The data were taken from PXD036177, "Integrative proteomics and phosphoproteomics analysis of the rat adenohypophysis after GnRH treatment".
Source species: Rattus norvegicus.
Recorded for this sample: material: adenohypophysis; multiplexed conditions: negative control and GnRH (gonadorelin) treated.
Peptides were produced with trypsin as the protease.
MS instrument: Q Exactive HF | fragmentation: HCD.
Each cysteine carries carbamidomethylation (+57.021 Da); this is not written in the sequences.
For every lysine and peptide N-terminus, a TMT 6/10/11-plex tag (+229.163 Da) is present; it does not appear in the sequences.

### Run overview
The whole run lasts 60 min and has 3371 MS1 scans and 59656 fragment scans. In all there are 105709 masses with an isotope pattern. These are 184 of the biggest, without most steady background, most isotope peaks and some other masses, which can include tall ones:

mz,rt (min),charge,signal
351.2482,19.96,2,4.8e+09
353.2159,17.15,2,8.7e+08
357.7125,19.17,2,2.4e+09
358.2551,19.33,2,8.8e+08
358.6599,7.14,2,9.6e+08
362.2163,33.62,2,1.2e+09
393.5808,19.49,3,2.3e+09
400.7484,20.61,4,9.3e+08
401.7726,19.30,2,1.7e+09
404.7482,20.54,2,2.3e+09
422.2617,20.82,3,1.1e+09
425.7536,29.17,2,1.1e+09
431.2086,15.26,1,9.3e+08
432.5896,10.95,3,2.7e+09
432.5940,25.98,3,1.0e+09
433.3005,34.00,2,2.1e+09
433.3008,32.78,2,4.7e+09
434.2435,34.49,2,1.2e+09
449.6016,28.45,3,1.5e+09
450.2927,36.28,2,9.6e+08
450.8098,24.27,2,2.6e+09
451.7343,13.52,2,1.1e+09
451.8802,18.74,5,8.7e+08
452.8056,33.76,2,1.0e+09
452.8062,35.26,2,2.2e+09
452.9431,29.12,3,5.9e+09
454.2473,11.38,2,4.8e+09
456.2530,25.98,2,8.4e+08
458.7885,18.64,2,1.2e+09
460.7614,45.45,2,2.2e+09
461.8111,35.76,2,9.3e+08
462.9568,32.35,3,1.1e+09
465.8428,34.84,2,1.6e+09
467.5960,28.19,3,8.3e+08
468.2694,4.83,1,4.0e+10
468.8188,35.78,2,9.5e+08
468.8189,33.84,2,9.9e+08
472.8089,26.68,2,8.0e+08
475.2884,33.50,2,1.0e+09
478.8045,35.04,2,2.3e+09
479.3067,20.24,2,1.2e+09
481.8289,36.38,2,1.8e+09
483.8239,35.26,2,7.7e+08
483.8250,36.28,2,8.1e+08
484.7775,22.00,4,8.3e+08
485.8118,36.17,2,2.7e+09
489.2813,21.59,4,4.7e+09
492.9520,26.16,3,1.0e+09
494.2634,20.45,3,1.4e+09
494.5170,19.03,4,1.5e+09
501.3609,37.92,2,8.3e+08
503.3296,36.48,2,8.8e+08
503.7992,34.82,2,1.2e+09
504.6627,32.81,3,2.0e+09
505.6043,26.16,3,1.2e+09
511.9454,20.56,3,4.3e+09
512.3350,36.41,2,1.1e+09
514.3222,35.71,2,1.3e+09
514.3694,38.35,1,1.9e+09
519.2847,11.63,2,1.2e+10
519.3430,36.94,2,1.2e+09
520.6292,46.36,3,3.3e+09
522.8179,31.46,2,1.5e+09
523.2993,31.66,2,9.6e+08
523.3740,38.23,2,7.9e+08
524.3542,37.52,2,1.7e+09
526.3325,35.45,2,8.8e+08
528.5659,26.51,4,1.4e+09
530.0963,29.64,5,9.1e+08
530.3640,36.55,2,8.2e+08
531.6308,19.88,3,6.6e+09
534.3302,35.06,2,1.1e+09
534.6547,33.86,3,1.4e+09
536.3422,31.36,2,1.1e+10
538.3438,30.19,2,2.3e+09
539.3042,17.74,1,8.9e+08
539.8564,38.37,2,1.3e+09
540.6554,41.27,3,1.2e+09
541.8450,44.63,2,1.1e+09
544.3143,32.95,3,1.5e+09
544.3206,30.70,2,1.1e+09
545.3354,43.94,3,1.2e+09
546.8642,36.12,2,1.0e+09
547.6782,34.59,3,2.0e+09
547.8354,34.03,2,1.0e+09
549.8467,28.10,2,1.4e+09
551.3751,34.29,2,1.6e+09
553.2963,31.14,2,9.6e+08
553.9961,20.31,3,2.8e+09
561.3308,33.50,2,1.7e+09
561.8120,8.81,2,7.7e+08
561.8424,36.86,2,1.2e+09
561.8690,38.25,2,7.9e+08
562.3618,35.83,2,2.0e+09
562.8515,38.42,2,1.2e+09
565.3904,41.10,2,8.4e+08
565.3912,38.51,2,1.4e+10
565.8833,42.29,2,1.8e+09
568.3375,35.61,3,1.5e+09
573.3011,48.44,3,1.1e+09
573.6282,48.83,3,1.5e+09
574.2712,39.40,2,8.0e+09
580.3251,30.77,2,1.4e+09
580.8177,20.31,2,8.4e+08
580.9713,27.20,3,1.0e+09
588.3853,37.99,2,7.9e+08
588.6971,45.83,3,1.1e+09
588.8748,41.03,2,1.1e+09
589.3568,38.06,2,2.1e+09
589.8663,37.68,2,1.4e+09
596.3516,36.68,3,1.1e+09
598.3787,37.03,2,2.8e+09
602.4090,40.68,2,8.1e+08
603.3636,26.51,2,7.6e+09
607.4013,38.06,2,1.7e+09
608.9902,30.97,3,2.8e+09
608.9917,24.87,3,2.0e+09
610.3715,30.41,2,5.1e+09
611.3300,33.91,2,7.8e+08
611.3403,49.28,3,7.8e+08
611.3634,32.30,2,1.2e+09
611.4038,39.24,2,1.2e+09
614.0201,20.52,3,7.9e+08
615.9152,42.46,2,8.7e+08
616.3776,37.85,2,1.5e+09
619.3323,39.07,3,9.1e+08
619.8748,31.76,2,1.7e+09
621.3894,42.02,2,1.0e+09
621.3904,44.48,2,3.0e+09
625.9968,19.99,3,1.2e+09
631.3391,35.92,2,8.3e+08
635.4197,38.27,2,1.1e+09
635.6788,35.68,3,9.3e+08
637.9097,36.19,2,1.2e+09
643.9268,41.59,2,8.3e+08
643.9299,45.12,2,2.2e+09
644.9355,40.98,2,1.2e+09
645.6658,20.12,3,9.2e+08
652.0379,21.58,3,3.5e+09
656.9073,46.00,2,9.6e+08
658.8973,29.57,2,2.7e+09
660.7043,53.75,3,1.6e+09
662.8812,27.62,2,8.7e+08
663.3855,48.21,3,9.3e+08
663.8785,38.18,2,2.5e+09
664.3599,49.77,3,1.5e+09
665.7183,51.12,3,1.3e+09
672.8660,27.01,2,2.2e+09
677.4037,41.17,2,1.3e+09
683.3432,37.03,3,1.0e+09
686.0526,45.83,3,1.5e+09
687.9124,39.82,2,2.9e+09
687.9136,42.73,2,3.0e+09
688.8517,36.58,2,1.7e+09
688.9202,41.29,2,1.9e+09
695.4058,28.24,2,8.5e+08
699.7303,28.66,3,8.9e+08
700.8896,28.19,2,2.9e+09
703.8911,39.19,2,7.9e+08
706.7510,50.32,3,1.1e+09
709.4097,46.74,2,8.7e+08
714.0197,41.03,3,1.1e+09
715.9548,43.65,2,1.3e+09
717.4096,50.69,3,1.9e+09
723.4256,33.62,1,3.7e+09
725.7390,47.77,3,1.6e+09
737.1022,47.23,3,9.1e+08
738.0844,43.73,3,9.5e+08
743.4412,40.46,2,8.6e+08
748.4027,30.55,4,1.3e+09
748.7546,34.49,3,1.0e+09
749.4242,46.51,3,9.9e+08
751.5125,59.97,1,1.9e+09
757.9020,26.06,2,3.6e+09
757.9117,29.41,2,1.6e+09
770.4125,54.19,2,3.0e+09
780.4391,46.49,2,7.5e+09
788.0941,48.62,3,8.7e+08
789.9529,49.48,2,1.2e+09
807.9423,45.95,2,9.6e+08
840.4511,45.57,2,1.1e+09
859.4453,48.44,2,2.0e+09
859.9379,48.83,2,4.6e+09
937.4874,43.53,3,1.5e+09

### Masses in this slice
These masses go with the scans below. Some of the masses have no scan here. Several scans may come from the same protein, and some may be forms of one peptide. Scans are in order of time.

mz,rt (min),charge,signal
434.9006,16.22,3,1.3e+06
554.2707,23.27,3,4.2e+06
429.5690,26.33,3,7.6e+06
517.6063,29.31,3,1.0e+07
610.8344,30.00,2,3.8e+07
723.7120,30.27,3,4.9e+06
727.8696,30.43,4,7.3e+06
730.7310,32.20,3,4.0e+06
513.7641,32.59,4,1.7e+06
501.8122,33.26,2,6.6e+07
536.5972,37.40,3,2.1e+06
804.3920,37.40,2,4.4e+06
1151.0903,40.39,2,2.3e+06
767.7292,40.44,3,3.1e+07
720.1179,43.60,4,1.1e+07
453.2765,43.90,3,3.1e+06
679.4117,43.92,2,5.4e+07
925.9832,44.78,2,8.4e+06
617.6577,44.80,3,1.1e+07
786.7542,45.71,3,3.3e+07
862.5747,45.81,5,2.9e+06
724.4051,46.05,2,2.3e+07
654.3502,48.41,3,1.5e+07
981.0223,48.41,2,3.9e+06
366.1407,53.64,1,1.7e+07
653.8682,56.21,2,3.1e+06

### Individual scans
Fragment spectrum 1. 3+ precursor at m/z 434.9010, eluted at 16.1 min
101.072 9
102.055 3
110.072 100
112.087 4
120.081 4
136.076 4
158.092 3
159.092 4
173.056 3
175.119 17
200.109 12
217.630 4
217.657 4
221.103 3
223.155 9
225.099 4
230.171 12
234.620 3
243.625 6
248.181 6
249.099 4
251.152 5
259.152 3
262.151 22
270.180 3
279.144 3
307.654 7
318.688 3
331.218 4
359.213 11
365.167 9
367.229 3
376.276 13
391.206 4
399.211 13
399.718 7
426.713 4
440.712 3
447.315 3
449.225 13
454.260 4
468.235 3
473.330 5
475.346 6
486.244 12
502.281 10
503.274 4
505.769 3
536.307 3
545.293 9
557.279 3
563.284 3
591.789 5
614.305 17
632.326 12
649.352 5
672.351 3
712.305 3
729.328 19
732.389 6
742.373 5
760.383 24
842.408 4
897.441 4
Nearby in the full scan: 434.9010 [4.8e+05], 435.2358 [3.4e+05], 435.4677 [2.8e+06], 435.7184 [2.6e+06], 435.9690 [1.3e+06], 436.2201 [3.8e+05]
Peak identities:
175.119 y1
502.281 y4
367.229 b1
454.260 b2
158.092 y1-NH3
672.351 y6-CH4SO
318.688 b4-H2O²⁺
110.072 imm H
112.087 imm R-NH3
230.171 tag ion
Proposed peptide: HSISM[Oxidation]PVMR (95%)
Protein: Tumor protein D54 (Tpd52l2, Q6PCT3)

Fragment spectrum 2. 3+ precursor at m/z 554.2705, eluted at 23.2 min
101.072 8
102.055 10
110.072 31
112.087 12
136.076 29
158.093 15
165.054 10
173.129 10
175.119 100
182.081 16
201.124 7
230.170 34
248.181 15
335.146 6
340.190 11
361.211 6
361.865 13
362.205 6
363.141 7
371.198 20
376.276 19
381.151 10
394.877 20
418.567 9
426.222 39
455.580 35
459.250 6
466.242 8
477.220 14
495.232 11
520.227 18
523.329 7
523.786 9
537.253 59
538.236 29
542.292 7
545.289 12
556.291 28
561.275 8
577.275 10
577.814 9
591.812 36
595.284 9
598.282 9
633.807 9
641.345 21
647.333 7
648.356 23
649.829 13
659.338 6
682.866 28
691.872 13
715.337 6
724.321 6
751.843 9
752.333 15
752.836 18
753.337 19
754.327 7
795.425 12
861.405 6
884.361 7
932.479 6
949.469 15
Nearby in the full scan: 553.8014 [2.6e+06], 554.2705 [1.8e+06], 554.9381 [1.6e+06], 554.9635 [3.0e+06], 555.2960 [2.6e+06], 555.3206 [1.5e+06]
Peak identities:
175.119 y1
466.242 y4
595.284 y5
724.321 y6
884.361 y7
577.275 y9²⁺
598.282 b7²⁺
633.807 b8²⁺
715.337 b9²⁺
158.093 y1-NH3
647.333 b3-NH3
102.055 imm E
112.087 imm R-NH3
136.076 imm Y
230.170 tag ion
Proposed peptide: YDRICEEAYGR (99%)
Protein: 2-oxoglutarate dehydrogenase-like, mitochondrial (Ogdhl, D3ZQD3)
Likely interfering peptide: AFAEFHR [z=2] - y3 459.250, b4 648.356, b5 795.425, b6 932.479

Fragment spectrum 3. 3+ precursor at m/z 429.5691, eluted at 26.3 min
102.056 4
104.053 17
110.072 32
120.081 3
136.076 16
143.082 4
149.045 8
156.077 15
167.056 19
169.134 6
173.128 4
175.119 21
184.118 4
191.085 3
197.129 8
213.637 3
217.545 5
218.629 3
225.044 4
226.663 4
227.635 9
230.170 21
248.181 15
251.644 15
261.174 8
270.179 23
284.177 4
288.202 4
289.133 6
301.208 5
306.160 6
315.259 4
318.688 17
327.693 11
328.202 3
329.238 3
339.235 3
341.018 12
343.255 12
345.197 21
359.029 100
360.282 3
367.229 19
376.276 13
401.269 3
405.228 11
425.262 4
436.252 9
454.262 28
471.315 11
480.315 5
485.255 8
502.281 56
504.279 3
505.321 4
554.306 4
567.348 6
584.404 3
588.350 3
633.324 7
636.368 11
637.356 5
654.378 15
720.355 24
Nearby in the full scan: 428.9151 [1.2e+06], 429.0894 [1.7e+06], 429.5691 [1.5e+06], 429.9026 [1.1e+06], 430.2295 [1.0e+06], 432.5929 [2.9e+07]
Against scan 1, the neutral mass is about 16.00 Da lighter. Recurring here: that scan's b1, b2, y1 and y4.
Peak identities:
175.119 y1
306.160 y2
405.228 y3
502.281 y4
251.644 y4²⁺
633.324 y5
720.355 y6
367.229 b1
184.118 b1²⁺
454.262 b2
227.635 b2²⁺
567.348 b3
284.177 b3²⁺
654.378 b4
327.693 b4²⁺
289.133 y2-NH3
485.255 y4-NH3
436.252 b2-H2O
218.629 b2-H2O²⁺
636.368 b4-H2O
318.688 b4-H2O²⁺
339.235 a1
169.134 internal-PV-CO
197.129 internal-PV
104.053 imm M
110.072 imm H
230.170 tag ion
Proposed peptide: HSISMPVMR (99%)
Protein: Tumor protein D54 (Tpd52l2, Q6PCT3)

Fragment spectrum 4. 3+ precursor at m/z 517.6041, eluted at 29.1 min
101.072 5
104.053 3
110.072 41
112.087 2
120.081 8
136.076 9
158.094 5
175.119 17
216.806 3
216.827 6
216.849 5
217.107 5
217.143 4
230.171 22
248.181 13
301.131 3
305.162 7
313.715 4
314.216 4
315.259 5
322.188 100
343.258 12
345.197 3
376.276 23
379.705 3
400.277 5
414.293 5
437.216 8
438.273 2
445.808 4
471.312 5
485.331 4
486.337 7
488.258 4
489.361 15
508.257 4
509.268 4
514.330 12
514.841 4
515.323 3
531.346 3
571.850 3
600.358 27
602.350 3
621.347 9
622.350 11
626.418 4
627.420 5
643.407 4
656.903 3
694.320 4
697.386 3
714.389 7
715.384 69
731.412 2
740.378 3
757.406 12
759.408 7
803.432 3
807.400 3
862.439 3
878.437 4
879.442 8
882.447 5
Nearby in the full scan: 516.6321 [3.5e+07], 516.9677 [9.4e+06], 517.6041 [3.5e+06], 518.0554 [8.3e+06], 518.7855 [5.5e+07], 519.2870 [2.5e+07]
Peak identities:
175.119 y1
488.258 y4
343.258 b1
471.312 b2
602.350 b3
803.432 b5
158.094 y1-NH3
315.259 a1
101.072 imm Q
104.053 imm M
112.087 imm R-NH3
230.171 tag ion
Proposed peptide: IQMSNLM[Oxidation]NQAR (75%)
Protein: V-type proton ATPase subunit E 1 (Atp6v1e1, Q6PCU2), if the peptide is right

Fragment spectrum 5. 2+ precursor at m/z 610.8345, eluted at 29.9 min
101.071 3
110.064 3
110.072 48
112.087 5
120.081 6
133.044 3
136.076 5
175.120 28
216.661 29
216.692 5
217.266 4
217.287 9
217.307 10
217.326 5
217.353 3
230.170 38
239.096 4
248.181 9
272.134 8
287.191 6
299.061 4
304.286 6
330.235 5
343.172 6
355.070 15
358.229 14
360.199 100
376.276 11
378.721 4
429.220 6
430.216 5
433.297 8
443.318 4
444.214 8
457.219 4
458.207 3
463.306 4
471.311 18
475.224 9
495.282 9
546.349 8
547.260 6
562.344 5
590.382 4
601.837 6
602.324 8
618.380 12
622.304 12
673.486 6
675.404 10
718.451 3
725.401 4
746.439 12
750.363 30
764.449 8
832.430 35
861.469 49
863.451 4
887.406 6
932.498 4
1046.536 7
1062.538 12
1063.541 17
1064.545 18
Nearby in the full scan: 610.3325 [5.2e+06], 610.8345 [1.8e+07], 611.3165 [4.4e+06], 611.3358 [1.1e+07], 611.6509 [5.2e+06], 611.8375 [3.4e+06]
Peak identities:
175.120 y1
360.199 y3
475.224 y4
750.363 y7
863.451 y8
287.191 b1
358.229 b2
471.311 b3
618.380 b4
675.404 b5
746.439 b6
861.469 b7
932.498 b8
1046.536 b9
272.134 y2-NH3
343.172 y3-NH3
458.207 y4-NH3
330.235 a2
443.318 a3
590.382 a4
601.837 parent-H2O²⁺
602.324 parent-NH3²⁺
112.087 imm R-NH3
120.081 imm F
230.170 tag ion
Proposed peptide: GALFGAN[Deamidated]ANR (99%)
Protein: V-type proton ATPase subunit E 1 (Atp6v1e1, Q6PCU2)

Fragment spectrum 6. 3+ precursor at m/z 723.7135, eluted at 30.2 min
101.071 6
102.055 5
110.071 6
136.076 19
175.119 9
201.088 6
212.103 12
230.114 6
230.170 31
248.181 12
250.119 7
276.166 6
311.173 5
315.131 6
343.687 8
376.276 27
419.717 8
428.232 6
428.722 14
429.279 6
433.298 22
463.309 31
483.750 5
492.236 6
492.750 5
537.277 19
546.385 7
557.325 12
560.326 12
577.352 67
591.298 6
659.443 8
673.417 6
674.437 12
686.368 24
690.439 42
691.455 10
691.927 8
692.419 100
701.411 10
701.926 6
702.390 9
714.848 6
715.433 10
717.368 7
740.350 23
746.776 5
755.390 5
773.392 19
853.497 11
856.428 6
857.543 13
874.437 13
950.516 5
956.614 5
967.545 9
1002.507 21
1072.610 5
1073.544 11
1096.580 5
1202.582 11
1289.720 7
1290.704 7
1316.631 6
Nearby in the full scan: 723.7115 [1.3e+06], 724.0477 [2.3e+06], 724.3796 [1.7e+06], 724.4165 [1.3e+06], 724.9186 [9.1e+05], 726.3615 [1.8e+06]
Peak identities:
376.276 y1
463.309 y2
577.352 y3
690.439 y4
853.497 y5
967.545 y6
1096.580 y7
557.325 b3
686.368 b4
773.392 b5
1002.507 b7
1073.544 b8
1202.582 b9
1316.631 b10
560.326 y3-NH3
950.516 y6-NH3
755.390 b5-H2O
201.088 internal-AE
212.103 internal-TQ-H2O
230.114 internal-TQ
315.131 internal-AEN
101.071 imm Q
102.055 imm E
136.076 imm Y
230.170 tag ion
Proposed peptide: AQQESTQAENYLNSK (99%)
Protein: Intraflagellar transport 43 (Ift43, A0A8I5ZRK4)

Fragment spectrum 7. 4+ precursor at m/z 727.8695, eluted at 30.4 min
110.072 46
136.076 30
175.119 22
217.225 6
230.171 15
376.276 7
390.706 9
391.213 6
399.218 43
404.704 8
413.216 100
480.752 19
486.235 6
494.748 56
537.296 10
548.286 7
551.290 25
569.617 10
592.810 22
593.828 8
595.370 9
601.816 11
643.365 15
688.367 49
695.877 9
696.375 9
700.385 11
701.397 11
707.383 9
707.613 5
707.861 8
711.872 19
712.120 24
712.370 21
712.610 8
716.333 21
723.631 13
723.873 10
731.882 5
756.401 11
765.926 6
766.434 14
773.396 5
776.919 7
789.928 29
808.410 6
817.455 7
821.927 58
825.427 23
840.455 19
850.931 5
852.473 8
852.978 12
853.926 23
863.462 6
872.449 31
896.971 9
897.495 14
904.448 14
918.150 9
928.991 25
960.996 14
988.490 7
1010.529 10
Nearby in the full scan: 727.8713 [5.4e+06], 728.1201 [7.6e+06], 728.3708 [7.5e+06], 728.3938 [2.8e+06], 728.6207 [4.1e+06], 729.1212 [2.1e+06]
Peak identities:
175.119 y1
716.333 y7
537.296 y8²⁺
731.882 y11²⁺
853.926 y13²⁺
569.617 y13³⁺
904.448 y14²⁺
960.996 y15²⁺
688.367 b4
825.427 b5
413.216 b5²⁺
988.490 b6
494.748 b6²⁺
551.290 b7²⁺
601.816 b8²⁺
821.927 y13-CH4SO²⁺
872.449 y14-CH4SO²⁺
928.991 y15-CH4SO²⁺
404.704 b5-NH3²⁺
486.235 b6-NH3²⁺
592.810 b8-H2O²⁺
711.872 parent-CH4SO⁴⁺
110.072 imm H
136.076 imm Y
230.171 tag ion
712.120 parent-CH4SO⁴⁺ 13C
712.370 parent-CH4SO⁴⁺ 13C2
Proposed peptide: ICANHYITPM[Oxidation]M[Oxidation]ELKPNAGSDR (90%)
Protein: RAN binding protein 1 (Ranbp1, D4A2G9)

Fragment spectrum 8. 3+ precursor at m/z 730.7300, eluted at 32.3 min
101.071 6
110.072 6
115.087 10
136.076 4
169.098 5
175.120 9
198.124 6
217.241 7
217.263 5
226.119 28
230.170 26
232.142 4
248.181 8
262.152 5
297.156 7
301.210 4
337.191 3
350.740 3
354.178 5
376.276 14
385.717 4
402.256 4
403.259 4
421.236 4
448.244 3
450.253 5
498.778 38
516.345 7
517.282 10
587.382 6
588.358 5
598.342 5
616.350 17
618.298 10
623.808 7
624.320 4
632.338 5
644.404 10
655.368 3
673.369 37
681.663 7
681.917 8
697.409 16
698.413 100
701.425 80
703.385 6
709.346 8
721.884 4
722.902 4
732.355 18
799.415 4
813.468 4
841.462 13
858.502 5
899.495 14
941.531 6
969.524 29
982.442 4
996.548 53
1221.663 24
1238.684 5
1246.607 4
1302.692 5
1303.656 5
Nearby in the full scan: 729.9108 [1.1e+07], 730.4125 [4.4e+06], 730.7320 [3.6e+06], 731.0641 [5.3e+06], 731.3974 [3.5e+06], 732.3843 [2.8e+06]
Peak identities:
175.120 y1
262.152 y2
632.338 y5
899.495 y8
450.253 y8²⁺
996.548 y9
498.778 y9²⁺
1221.663 y11
517.282 b3
616.350 b4
673.369 b5
841.462 b7
969.524 b8
598.342 b4-H2O
655.368 b5-H2O
402.256 a2
588.358 a4
813.468 a7
941.531 a8
226.119 internal-GPA
297.156 internal-PAQ
354.178 internal-QPQ
101.071 imm Q
230.170 tag ion
Proposed peptide: EASVGPAQPQPPAVIQESR (98%)
Protein: 2-oxoglutarate dehydrogenase-like, mitochondrial (Ogdhl, D3ZQD3)

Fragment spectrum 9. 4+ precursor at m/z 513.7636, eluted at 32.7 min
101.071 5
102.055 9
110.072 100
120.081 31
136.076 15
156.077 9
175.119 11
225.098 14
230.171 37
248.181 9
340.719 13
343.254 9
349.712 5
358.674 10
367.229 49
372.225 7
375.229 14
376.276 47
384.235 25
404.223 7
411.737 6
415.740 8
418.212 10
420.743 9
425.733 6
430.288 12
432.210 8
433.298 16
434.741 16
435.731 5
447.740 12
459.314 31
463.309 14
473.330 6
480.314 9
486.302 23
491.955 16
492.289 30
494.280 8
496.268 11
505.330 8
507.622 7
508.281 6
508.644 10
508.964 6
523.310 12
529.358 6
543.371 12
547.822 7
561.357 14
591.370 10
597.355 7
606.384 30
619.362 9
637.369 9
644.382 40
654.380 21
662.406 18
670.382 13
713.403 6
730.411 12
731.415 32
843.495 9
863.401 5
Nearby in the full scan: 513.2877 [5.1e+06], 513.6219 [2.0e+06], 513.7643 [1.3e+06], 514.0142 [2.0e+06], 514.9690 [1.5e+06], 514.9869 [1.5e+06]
Peak identities:
376.276 y1
619.362 y3
367.229 b1
358.674 b4²⁺
432.210 b5²⁺
101.071 imm Q
102.055 imm E
110.072 imm H
120.081 imm F
230.171 tag ion
Proposed peptide: HMM[Oxidation]AFIEQEANEK (60%); or HM[Oxidation]MAFIEQEANEK (30%)
The fragments leave the site open.
Protein: V-type proton ATPase subunit E 1 (Atp6v1e1, Q6PCU2)

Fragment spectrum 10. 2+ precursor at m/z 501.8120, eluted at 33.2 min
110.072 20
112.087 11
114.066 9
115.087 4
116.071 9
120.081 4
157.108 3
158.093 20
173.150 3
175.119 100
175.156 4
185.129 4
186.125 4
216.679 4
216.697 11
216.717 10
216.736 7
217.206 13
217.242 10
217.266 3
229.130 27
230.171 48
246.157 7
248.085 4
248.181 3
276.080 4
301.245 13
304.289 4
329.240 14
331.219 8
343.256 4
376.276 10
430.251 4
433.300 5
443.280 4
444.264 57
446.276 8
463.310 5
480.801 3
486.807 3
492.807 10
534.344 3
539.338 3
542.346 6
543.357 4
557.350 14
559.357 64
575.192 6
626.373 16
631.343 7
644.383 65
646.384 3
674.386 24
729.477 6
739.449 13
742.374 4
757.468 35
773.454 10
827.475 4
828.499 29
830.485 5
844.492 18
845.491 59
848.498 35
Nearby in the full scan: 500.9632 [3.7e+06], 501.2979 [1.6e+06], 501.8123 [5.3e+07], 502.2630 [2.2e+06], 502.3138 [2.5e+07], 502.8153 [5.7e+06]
Peak identities:
175.119 y1
246.157 y2
446.276 y4
559.357 y5
674.386 y6
329.240 b1
444.264 b2
557.350 b3
644.383 b4
757.468 b5
828.499 b6
157.108 y1-H2O
158.093 y1-NH3
229.130 y2-NH3
539.338 b3-H2O
626.373 b4-H2O
301.245 a1
729.477 a5
492.807 parent-H2O²⁺
185.129 internal-IA
112.087 imm R-NH3
230.171 tag ion
Proposed peptide: VDLSIAR (90%); or VDLSLAR (10%)
I/L variants: identical fragment masses.
Protein: Fibrinogen beta chain (Fgb, P14480) (or a close relative)

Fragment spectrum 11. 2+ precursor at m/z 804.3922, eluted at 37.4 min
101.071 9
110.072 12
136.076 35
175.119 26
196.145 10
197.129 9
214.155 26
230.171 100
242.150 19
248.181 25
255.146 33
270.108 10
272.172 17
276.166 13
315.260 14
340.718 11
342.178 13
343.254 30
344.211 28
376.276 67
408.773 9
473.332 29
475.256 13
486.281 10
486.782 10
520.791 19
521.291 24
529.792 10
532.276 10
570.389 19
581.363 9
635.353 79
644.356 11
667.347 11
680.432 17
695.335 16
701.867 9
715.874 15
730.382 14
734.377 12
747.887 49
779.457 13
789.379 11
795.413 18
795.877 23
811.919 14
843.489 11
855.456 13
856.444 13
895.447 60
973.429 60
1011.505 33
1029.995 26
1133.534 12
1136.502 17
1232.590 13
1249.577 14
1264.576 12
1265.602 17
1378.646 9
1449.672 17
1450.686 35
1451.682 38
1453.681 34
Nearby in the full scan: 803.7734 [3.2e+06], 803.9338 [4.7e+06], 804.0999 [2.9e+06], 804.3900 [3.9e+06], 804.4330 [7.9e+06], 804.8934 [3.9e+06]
Peak identities:
175.119 y1
272.172 y2
635.353 y5
1133.534 y9
1264.576 y10
344.211 b1
475.256 b2
532.276 b3
695.335 b4
973.429 b6
1136.502 b7
1249.577 b8
255.146 y2-NH3
342.178 y3-NH3
667.347 a4
795.877 parent-NH3²⁺
136.076 imm Y
230.171 tag ion
Proposed peptide: NMGYYDYISPR (99%)
Protein: 2-oxoglutarate dehydrogenase-like, mitochondrial (Ogdhl, D3ZQD3)

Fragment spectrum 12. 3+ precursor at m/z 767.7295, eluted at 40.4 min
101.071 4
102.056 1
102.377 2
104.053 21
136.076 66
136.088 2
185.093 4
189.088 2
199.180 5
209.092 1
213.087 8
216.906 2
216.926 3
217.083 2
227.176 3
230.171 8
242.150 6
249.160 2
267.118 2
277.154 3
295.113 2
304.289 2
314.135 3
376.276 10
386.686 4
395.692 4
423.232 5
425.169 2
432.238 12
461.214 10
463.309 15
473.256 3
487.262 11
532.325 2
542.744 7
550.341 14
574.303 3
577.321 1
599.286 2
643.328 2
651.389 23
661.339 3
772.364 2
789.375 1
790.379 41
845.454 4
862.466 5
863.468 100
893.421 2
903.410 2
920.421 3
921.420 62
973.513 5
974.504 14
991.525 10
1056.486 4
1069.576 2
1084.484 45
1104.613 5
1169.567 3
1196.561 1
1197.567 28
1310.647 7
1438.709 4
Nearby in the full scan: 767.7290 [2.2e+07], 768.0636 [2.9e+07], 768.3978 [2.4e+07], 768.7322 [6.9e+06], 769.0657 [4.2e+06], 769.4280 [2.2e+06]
Peak identities:
376.276 y1
463.309 y2
550.341 y3
651.389 y4
863.468 y6
432.238 y6²⁺
991.525 y7
1104.613 y8
473.256 b3
574.303 b4
661.339 b5
790.379 b6
921.420 b7
1084.484 b8
1197.567 b9
1310.647 b10
1438.709 b11
532.325 y3-H2O
845.454 y6-H2O
423.232 y6-H2O²⁺
973.513 y7-H2O
974.504 y7-NH3
487.262 y7-H2O²⁺
643.328 b5-H2O
772.364 b6-H2O
903.410 b7-H2O
893.421 a7
1056.486 a8
1169.567 a9
185.093 internal-PD-CO
189.088 internal-TS
199.180 internal-LI-CO
213.087 internal-PD
217.083 internal-SE
227.176 internal-LI
242.150 internal-IQ
249.160 internal-YL-CO
267.118 internal-MY-CO
277.154 internal-YL
295.113 internal-MY
314.135 internal-PDT
101.071 imm Q
102.056 imm E
104.053 imm M
136.076 imm Y
230.171 tag ion
Proposed peptide: GGETSEMYLIQPDTSSK (99%)
Protein: Fibrinogen beta chain (Fgb, P14480)

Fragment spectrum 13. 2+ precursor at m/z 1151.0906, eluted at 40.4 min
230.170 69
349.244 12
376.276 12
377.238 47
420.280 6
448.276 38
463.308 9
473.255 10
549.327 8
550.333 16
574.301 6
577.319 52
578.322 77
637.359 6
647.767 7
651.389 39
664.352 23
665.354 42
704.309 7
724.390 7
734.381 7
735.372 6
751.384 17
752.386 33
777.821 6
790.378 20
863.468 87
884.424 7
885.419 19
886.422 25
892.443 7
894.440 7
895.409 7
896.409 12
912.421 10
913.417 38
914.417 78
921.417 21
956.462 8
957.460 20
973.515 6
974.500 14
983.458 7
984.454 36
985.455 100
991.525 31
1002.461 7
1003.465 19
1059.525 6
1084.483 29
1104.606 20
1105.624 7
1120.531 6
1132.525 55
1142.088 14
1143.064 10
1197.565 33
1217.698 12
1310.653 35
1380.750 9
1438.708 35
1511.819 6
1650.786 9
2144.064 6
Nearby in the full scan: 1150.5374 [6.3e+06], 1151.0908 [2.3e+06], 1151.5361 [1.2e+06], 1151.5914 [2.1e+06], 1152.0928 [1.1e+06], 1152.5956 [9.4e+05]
Same neutral mass as scan 12, in a different charge state and at about the same time. The peaks in common include that scan's b10, b11, y1, y2, y4, y6, y7 and y8.
Peak identities:
376.276 y1
463.308 y2
651.389 y4
863.468 y6
991.525 y7
1104.606 y8
1217.698 y9
1380.750 y10
473.255 b3
574.301 b4
790.378 b6
921.417 b7
1084.483 b8
1197.565 b9
1310.653 b10
1438.708 b11
1650.786 b13
973.515 y7-H2O
974.500 y7-NH3
1142.088 parent-H2O²⁺
230.170 tag ion
Proposed peptide: GGETSEMYLIQPDTSSK (99%)
Protein: Fibrinogen beta chain (Fgb, P14480)

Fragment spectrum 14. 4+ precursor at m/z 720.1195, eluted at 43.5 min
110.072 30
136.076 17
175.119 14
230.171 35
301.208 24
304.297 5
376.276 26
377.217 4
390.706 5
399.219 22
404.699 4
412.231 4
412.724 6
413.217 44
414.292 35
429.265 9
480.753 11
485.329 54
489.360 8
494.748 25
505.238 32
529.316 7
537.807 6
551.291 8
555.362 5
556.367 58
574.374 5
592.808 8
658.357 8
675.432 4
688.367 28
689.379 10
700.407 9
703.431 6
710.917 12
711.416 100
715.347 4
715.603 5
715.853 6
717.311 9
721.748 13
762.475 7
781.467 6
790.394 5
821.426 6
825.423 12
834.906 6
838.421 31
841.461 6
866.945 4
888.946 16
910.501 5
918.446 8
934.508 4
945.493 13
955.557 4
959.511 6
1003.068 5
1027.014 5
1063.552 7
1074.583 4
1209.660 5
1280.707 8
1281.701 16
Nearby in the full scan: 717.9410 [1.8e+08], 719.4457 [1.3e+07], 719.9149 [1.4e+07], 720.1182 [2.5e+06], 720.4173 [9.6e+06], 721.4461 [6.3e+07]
Compared with scan 7, the neutral mass is about 31.00 Da lighter. The peaks in common include that scan's b4, b5, b5²⁺, b6²⁺, b7²⁺ and y1. Moved by the same mass, divided by the ion's charge: that scan's y13²⁺ to 838.421, y14²⁺ to 888.946, y15²⁺ to 945.493.
Peak identities:
175.119 y1
505.238 y5
717.311 y7
1074.583 y8
838.421 y13²⁺
888.946 y14²⁺
945.493 y15²⁺
1027.014 y16²⁺
688.367 b4
825.423 b5
413.217 b5²⁺
494.748 b6²⁺
551.291 b7²⁺
715.853 b10²⁺
404.699 b5-NH3²⁺
592.808 b8-H2O²⁺
110.072 imm H
136.076 imm Y
230.171 tag ion
Proposed peptide: ICANHYITPMMELKPN[Deamidated]AGSDR (95%)
Protein: RAN binding protein 1 (Ranbp1, D4A2G9)

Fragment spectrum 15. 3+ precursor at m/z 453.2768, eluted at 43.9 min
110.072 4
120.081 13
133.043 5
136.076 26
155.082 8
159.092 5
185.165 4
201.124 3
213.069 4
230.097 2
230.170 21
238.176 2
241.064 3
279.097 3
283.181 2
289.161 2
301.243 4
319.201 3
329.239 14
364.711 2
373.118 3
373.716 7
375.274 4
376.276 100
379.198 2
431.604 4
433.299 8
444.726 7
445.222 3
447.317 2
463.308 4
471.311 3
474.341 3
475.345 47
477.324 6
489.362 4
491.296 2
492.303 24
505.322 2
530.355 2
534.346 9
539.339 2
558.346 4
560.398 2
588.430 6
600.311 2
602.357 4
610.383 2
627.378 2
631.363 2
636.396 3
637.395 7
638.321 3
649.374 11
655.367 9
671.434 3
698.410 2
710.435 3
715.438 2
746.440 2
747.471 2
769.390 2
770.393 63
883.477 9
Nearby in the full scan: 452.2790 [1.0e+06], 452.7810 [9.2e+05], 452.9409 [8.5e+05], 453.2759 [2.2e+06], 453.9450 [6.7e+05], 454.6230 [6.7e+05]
Peak identities:
376.276 y1
475.345 y2
238.176 y2²⁺
588.430 y3
329.239 b1
492.303 b2
655.367 b3
770.393 b4
883.477 b5
301.243 a1
627.378 a3
279.097 internal-YD
136.076 imm Y
230.170 tag ion
Proposed peptide: VYYDLVK (99%)
Protein: 2-oxoglutarate dehydrogenase-like, mitochondrial (Ogdhl, D3ZQD3)

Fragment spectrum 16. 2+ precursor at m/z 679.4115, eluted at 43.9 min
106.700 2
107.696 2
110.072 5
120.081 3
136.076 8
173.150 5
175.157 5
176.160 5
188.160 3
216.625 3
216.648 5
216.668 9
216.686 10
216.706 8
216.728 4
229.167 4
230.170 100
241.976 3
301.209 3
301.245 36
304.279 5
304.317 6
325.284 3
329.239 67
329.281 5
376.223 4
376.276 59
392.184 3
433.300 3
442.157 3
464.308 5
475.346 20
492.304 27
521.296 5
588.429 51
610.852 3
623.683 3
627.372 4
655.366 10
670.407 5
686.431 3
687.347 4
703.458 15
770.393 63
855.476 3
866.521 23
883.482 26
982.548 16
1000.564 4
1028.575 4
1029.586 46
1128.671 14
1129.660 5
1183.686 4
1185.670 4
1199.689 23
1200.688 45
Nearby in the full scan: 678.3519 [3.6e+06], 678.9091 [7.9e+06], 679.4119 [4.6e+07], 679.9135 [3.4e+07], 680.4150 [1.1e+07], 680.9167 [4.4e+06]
Same neutral mass as scan 15, at another charge and at about the same time. The peaks in common include scan 15's b1, b2, b3, b4, b5, y1, y2 and y3.
Peak identities:
376.276 y1
475.346 y2
588.429 y3
703.458 y4
866.521 y5
1029.586 y6
329.239 b1
492.304 b2
655.366 b3
770.393 b4
883.482 b5
982.548 b6
686.431 y4-NH3
301.245 a1
464.308 a2
627.372 a3
670.407 parent-H2O²⁺
392.184 internal-YDL
136.076 imm Y
230.170 tag ion
Proposed peptide: VYYDLVK (99%)
Protein: 2-oxoglutarate dehydrogenase-like, mitochondrial (Ogdhl, D3ZQD3)

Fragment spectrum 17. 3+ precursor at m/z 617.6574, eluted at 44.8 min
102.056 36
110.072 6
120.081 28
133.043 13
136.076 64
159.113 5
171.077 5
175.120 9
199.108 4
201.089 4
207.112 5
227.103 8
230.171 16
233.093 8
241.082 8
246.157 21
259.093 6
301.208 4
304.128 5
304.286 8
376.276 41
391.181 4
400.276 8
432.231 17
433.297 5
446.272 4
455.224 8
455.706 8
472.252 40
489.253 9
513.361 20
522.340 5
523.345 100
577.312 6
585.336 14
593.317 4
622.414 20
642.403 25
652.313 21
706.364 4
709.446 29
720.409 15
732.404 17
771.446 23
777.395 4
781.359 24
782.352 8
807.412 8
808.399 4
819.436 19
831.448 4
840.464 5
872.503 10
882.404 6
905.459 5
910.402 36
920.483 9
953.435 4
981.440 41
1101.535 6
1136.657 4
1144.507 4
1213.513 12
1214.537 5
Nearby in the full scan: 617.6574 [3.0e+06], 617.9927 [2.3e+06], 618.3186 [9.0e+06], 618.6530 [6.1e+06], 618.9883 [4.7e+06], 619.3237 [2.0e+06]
Peak identities:
175.120 y1
246.157 y2
472.252 y4
585.336 y5
732.404 y6
819.436 y7
920.483 y8
301.208 b1
400.276 b2
513.361 b3
642.403 b4
771.446 b5
455.224 y4-NH3
102.056 imm E
120.081 imm F
133.043 imm C(cam)
230.171 tag ion
Proposed peptide: AVLEECTSFIPEAR (99%)
Protein: UMP-CMP kinase 2, mitochondrial (Cmpk2, D3ZC63)

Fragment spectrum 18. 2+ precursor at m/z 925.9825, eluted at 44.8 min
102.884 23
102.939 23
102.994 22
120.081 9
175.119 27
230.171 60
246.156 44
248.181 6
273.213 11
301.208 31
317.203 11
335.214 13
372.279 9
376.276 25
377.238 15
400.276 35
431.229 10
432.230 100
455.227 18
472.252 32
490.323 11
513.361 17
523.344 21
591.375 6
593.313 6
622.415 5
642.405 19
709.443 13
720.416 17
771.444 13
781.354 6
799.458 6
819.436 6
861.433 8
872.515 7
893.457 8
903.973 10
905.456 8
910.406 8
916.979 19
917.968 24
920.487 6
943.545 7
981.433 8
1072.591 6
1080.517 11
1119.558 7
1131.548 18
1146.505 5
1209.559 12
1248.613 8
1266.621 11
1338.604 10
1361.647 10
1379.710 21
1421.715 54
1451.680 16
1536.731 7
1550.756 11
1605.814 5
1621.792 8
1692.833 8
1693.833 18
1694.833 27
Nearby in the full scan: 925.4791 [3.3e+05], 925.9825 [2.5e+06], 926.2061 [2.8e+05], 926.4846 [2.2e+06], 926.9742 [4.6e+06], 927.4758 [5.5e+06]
The same neutral mass as scan 17, in a different charge state and at about the same time. Recurring here: that scan's b3, b4, b5, y1, y2, y4, y7 and y8.
Peak identities:
175.119 y1
246.156 y2
472.252 y4
819.436 y7
920.487 y8
1080.517 y9
1209.559 y10
1338.604 y11
1451.680 y12
1550.756 y13
301.208 b1
400.276 b2
513.361 b3
642.405 b4
771.444 b5
1119.558 b8
1266.621 b9
1379.710 b10
1605.814 b12
455.227 y4-NH3
1248.613 b9-H2O
273.213 a1
372.279 a2
916.979 parent-H2O²⁺
120.081 imm F
230.171 tag ion
Proposed peptide: AVLEECTSFIPEAR (99%)
Protein: UMP-CMP kinase 2, mitochondrial (Cmpk2, D3ZC63)

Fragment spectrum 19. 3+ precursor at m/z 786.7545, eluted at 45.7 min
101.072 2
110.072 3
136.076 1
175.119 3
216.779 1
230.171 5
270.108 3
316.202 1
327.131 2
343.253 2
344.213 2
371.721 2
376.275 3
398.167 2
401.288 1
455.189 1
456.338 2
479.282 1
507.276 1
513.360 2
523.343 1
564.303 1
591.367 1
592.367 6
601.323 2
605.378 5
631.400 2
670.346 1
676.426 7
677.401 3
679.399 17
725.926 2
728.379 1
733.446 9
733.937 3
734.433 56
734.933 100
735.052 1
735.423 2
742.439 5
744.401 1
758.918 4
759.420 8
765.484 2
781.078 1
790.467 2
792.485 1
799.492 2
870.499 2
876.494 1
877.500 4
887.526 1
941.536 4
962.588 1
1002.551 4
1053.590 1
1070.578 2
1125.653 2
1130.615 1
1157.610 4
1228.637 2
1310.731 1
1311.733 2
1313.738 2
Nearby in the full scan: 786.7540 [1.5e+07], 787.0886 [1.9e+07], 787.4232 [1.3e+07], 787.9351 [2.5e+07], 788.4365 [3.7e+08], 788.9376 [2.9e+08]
Peak identities:
175.119 y1
401.288 y3
605.378 y5
742.439 y6
371.721 y6²⁺
870.499 y7
941.536 y8
1070.578 y9
1157.610 y10
1228.637 y11
343.253 b1
456.338 b2
513.360 b3
676.426 b4
733.446 b5
887.526 b7
1002.551 b8
1130.615 b9
670.346 y12-NH3²⁺
781.078 parent-NH3³⁺
270.108 internal-PGD
327.131 internal-GPGD
398.167 internal-PGDQ
101.072 imm Q
110.072 imm H
136.076 imm Y
230.171 tag ion
Proposed peptide: LLGYGPGDQASEAQHGFLLR (99%)
Protein: UMP-CMP kinase 2, mitochondrial (Cmpk2, D3ZC63)

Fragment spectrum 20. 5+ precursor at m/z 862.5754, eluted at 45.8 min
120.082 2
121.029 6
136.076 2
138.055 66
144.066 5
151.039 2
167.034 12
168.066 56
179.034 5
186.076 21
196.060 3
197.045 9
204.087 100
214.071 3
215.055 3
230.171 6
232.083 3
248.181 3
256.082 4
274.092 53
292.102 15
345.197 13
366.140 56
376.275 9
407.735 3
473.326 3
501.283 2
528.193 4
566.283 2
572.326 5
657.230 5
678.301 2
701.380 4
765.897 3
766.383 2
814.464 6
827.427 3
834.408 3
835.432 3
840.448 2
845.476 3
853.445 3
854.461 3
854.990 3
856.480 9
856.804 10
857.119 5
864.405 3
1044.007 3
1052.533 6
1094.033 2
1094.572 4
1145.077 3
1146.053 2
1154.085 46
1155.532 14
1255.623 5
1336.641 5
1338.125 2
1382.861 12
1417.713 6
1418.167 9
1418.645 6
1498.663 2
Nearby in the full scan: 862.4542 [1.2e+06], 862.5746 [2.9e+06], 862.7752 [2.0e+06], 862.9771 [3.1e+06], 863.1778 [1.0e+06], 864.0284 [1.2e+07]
Peak identities: none
Proposed peptide: not identified

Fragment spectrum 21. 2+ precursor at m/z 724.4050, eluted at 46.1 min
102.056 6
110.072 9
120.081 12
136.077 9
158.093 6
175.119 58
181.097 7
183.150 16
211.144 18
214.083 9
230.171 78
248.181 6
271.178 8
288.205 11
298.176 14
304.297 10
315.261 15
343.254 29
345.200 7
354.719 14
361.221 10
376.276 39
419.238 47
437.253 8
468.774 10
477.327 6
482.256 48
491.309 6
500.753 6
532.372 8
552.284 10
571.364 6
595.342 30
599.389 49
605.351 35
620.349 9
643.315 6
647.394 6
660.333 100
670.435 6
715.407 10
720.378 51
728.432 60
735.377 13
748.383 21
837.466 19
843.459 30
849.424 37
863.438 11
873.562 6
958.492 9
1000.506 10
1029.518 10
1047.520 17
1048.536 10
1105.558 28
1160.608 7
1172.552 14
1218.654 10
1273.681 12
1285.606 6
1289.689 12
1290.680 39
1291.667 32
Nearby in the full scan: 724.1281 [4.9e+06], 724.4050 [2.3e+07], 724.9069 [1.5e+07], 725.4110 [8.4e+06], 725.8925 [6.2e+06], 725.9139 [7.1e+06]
Peak identities:
175.119 y1
288.205 y2
599.389 y5
728.432 y6
843.459 y7
958.492 y8
1105.558 y9
343.254 b1
605.351 b3
720.378 b4
849.424 b5
1047.520 b7
1160.608 b8
1273.681 b9
158.093 y1-NH3
271.178 y2-NH3
1029.518 b7-H2O
315.261 a1
715.407 parent-H2O²⁺
102.056 imm E
120.081 imm F
230.171 tag ion
Proposed peptide: LFDDEPTIIR (99%)
Protein: UMP-CMP kinase 2, mitochondrial (Cmpk2, D3ZC63)
Likely interfering peptide: DHIIEVVGSSMPLIGDHQDEDK [z=4] - y1 376.276, b2 482.256, b3 595.342, y3 620.349, y4 735.377, b5 837.466, y5 863.438

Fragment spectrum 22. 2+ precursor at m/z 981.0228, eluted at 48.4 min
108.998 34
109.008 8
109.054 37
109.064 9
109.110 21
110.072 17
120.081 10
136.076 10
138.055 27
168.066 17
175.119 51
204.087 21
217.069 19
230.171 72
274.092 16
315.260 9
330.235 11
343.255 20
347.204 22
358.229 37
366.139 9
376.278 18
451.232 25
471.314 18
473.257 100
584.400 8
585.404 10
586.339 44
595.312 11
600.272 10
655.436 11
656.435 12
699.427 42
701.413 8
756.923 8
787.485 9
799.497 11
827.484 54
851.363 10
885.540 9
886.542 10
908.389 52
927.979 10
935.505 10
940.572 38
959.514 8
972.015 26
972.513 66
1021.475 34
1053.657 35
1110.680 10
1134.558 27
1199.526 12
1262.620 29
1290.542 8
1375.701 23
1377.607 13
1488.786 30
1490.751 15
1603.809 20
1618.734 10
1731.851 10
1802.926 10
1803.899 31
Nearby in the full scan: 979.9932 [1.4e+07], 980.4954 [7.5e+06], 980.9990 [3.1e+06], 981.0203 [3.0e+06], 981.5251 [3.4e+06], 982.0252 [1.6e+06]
Peak identities:
175.119 y1
347.204 y3
851.363 y7
908.389 y8
1021.475 y9
1134.558 y10
1262.620 y11
1375.701 y12
1488.786 y13
1603.809 y14
358.229 b1
473.257 b2
586.339 b3
699.427 b4
827.484 b5
940.572 b6
1053.657 b7
1110.680 b8
330.235 a1
972.015 parent-H2O²⁺
972.513 parent-NH3²⁺
230.171 tag ion
Proposed peptide: QDLLQLLGSCQEATR (99%)
Protein: UMP-CMP kinase 2, mitochondrial (Cmpk2, D3ZC63)
Likely interfering peptide: LQLAMVCYSPDFER [z=2] - y3 451.232, b2 471.314, b3 584.400, b4 655.436, b6 885.540

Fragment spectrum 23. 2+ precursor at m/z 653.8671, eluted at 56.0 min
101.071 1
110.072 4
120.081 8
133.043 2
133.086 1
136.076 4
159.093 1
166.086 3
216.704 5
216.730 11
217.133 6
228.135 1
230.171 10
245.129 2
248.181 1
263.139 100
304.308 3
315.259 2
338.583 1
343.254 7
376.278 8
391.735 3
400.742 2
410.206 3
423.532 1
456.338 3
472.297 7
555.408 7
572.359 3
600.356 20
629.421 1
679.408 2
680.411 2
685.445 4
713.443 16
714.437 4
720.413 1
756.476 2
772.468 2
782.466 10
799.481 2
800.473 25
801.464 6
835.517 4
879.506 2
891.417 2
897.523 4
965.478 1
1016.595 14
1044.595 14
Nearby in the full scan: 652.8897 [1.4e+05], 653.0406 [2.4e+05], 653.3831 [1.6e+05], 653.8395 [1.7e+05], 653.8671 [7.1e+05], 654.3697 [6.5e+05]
Peak identities:
166.086 y1
263.139 y2
410.206 y3
343.254 b1
472.297 b2
600.356 b3
713.443 b4
800.473 b5
897.523 b6
1044.595 b7
245.129 y2-H2O
782.466 b5-H2O
879.506 b6-H2O
315.259 a1
572.359 a3
685.445 a4
1016.595 a7
101.071 imm Q
120.081 imm F
230.171 tag ion
Proposed peptide: IEQLSPFPF (85%); or LEQISPFPF (10%)
I/L variants: identical fragment masses.
Protein: 2-oxoglutarate dehydrogenase-like, mitochondrial (Ogdhl, D3ZQD3) (or a close relative)

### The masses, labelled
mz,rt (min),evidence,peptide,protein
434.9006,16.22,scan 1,HSISM[Oxidation]PVMR,Tpd52l2
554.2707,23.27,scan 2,YDRICEEAYGR,Ogdhl
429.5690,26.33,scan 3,HSISMPVMR,Tpd52l2
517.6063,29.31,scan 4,IQMSNLM[Oxidation]NQAR (uncertain),"Atp6v1e1, if the peptide is right"
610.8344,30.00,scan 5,GALFGAN[Deamidated]ANR,Atp6v1e1
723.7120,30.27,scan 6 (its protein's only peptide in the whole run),AQQESTQAENYLNSK,Ift43 (rests on one peptide)
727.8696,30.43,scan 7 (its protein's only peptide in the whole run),ICANHYITPM[Oxidation]M[Oxidation]ELKPNAGSDR,Ranbp1 (rests on one peptide)
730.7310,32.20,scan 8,EASVGPAQPQPPAVIQESR,Ogdhl
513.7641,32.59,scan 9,HMM[Oxidation]AFIEQEANEK (site uncertain),Atp6v1e1
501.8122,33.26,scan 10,VDLSIAR,Fgb (or a close relative)
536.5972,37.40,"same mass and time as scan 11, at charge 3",NMGYYDYISPR,Ogdhl
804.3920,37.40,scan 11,NMGYYDYISPR,Ogdhl
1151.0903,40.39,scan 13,GGETSEMYLIQPDTSSK,Fgb
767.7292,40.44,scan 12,GGETSEMYLIQPDTSSK,Fgb
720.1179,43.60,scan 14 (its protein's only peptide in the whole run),ICANHYITPMMELKPN[Deamidated]AGSDR,Ranbp1 (rests on one peptide)
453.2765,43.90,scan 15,VYYDLVK,Ogdhl
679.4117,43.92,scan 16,VYYDLVK,Ogdhl
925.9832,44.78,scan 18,AVLEECTSFIPEAR,Cmpk2
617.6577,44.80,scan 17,AVLEECTSFIPEAR,Cmpk2
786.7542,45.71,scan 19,LLGYGPGDQASEAQHGFLLR,Cmpk2
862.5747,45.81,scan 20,unknown,-
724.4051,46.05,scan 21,LFDDEPTIIR,Cmpk2
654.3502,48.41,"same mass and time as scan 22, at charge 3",QDLLQLLGSCQEATR,Cmpk2
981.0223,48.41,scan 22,QDLLQLLGSCQEATR,Cmpk2
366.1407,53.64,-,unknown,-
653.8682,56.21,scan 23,IEQLSPFPF,Ogdhl (or a close relative)

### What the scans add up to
- Scans 2, 8, 11, 15, 16 and 23: 5 peptides of 2-oxoglutarate dehydrogenase-like, mitochondrial (Ogdhl, D3ZQD3). These scans cover residues 80-98, 549-559, 894-900, 916-924 and 948-958 of its 1010 residues. 1 of the peptides could also come from a close relative.
- Scans 5 and 9: 2 peptides of V-type proton ATPase subunit E 1 (Atp6v1e1, Q6PCU2). These scans cover residues 14-26 and 213-222 of its 226 residues. Scan 4 may belong here too.
- Scans 10, 12 and 13: 2 peptides of Fibrinogen beta chain (Fgb, P14480). These scans cover residues 26-32 and 236-252 of its 479 residues. 1 of the peptides could also come from a close relative.
- Scans 17, 18, 19, 21 and 22: 4 peptides of UMP-CMP kinase 2, mitochondrial (Cmpk2, D3ZC63). These scans cover residues 115-134, 144-158, 221-234 and 294-303 of its 447 residues.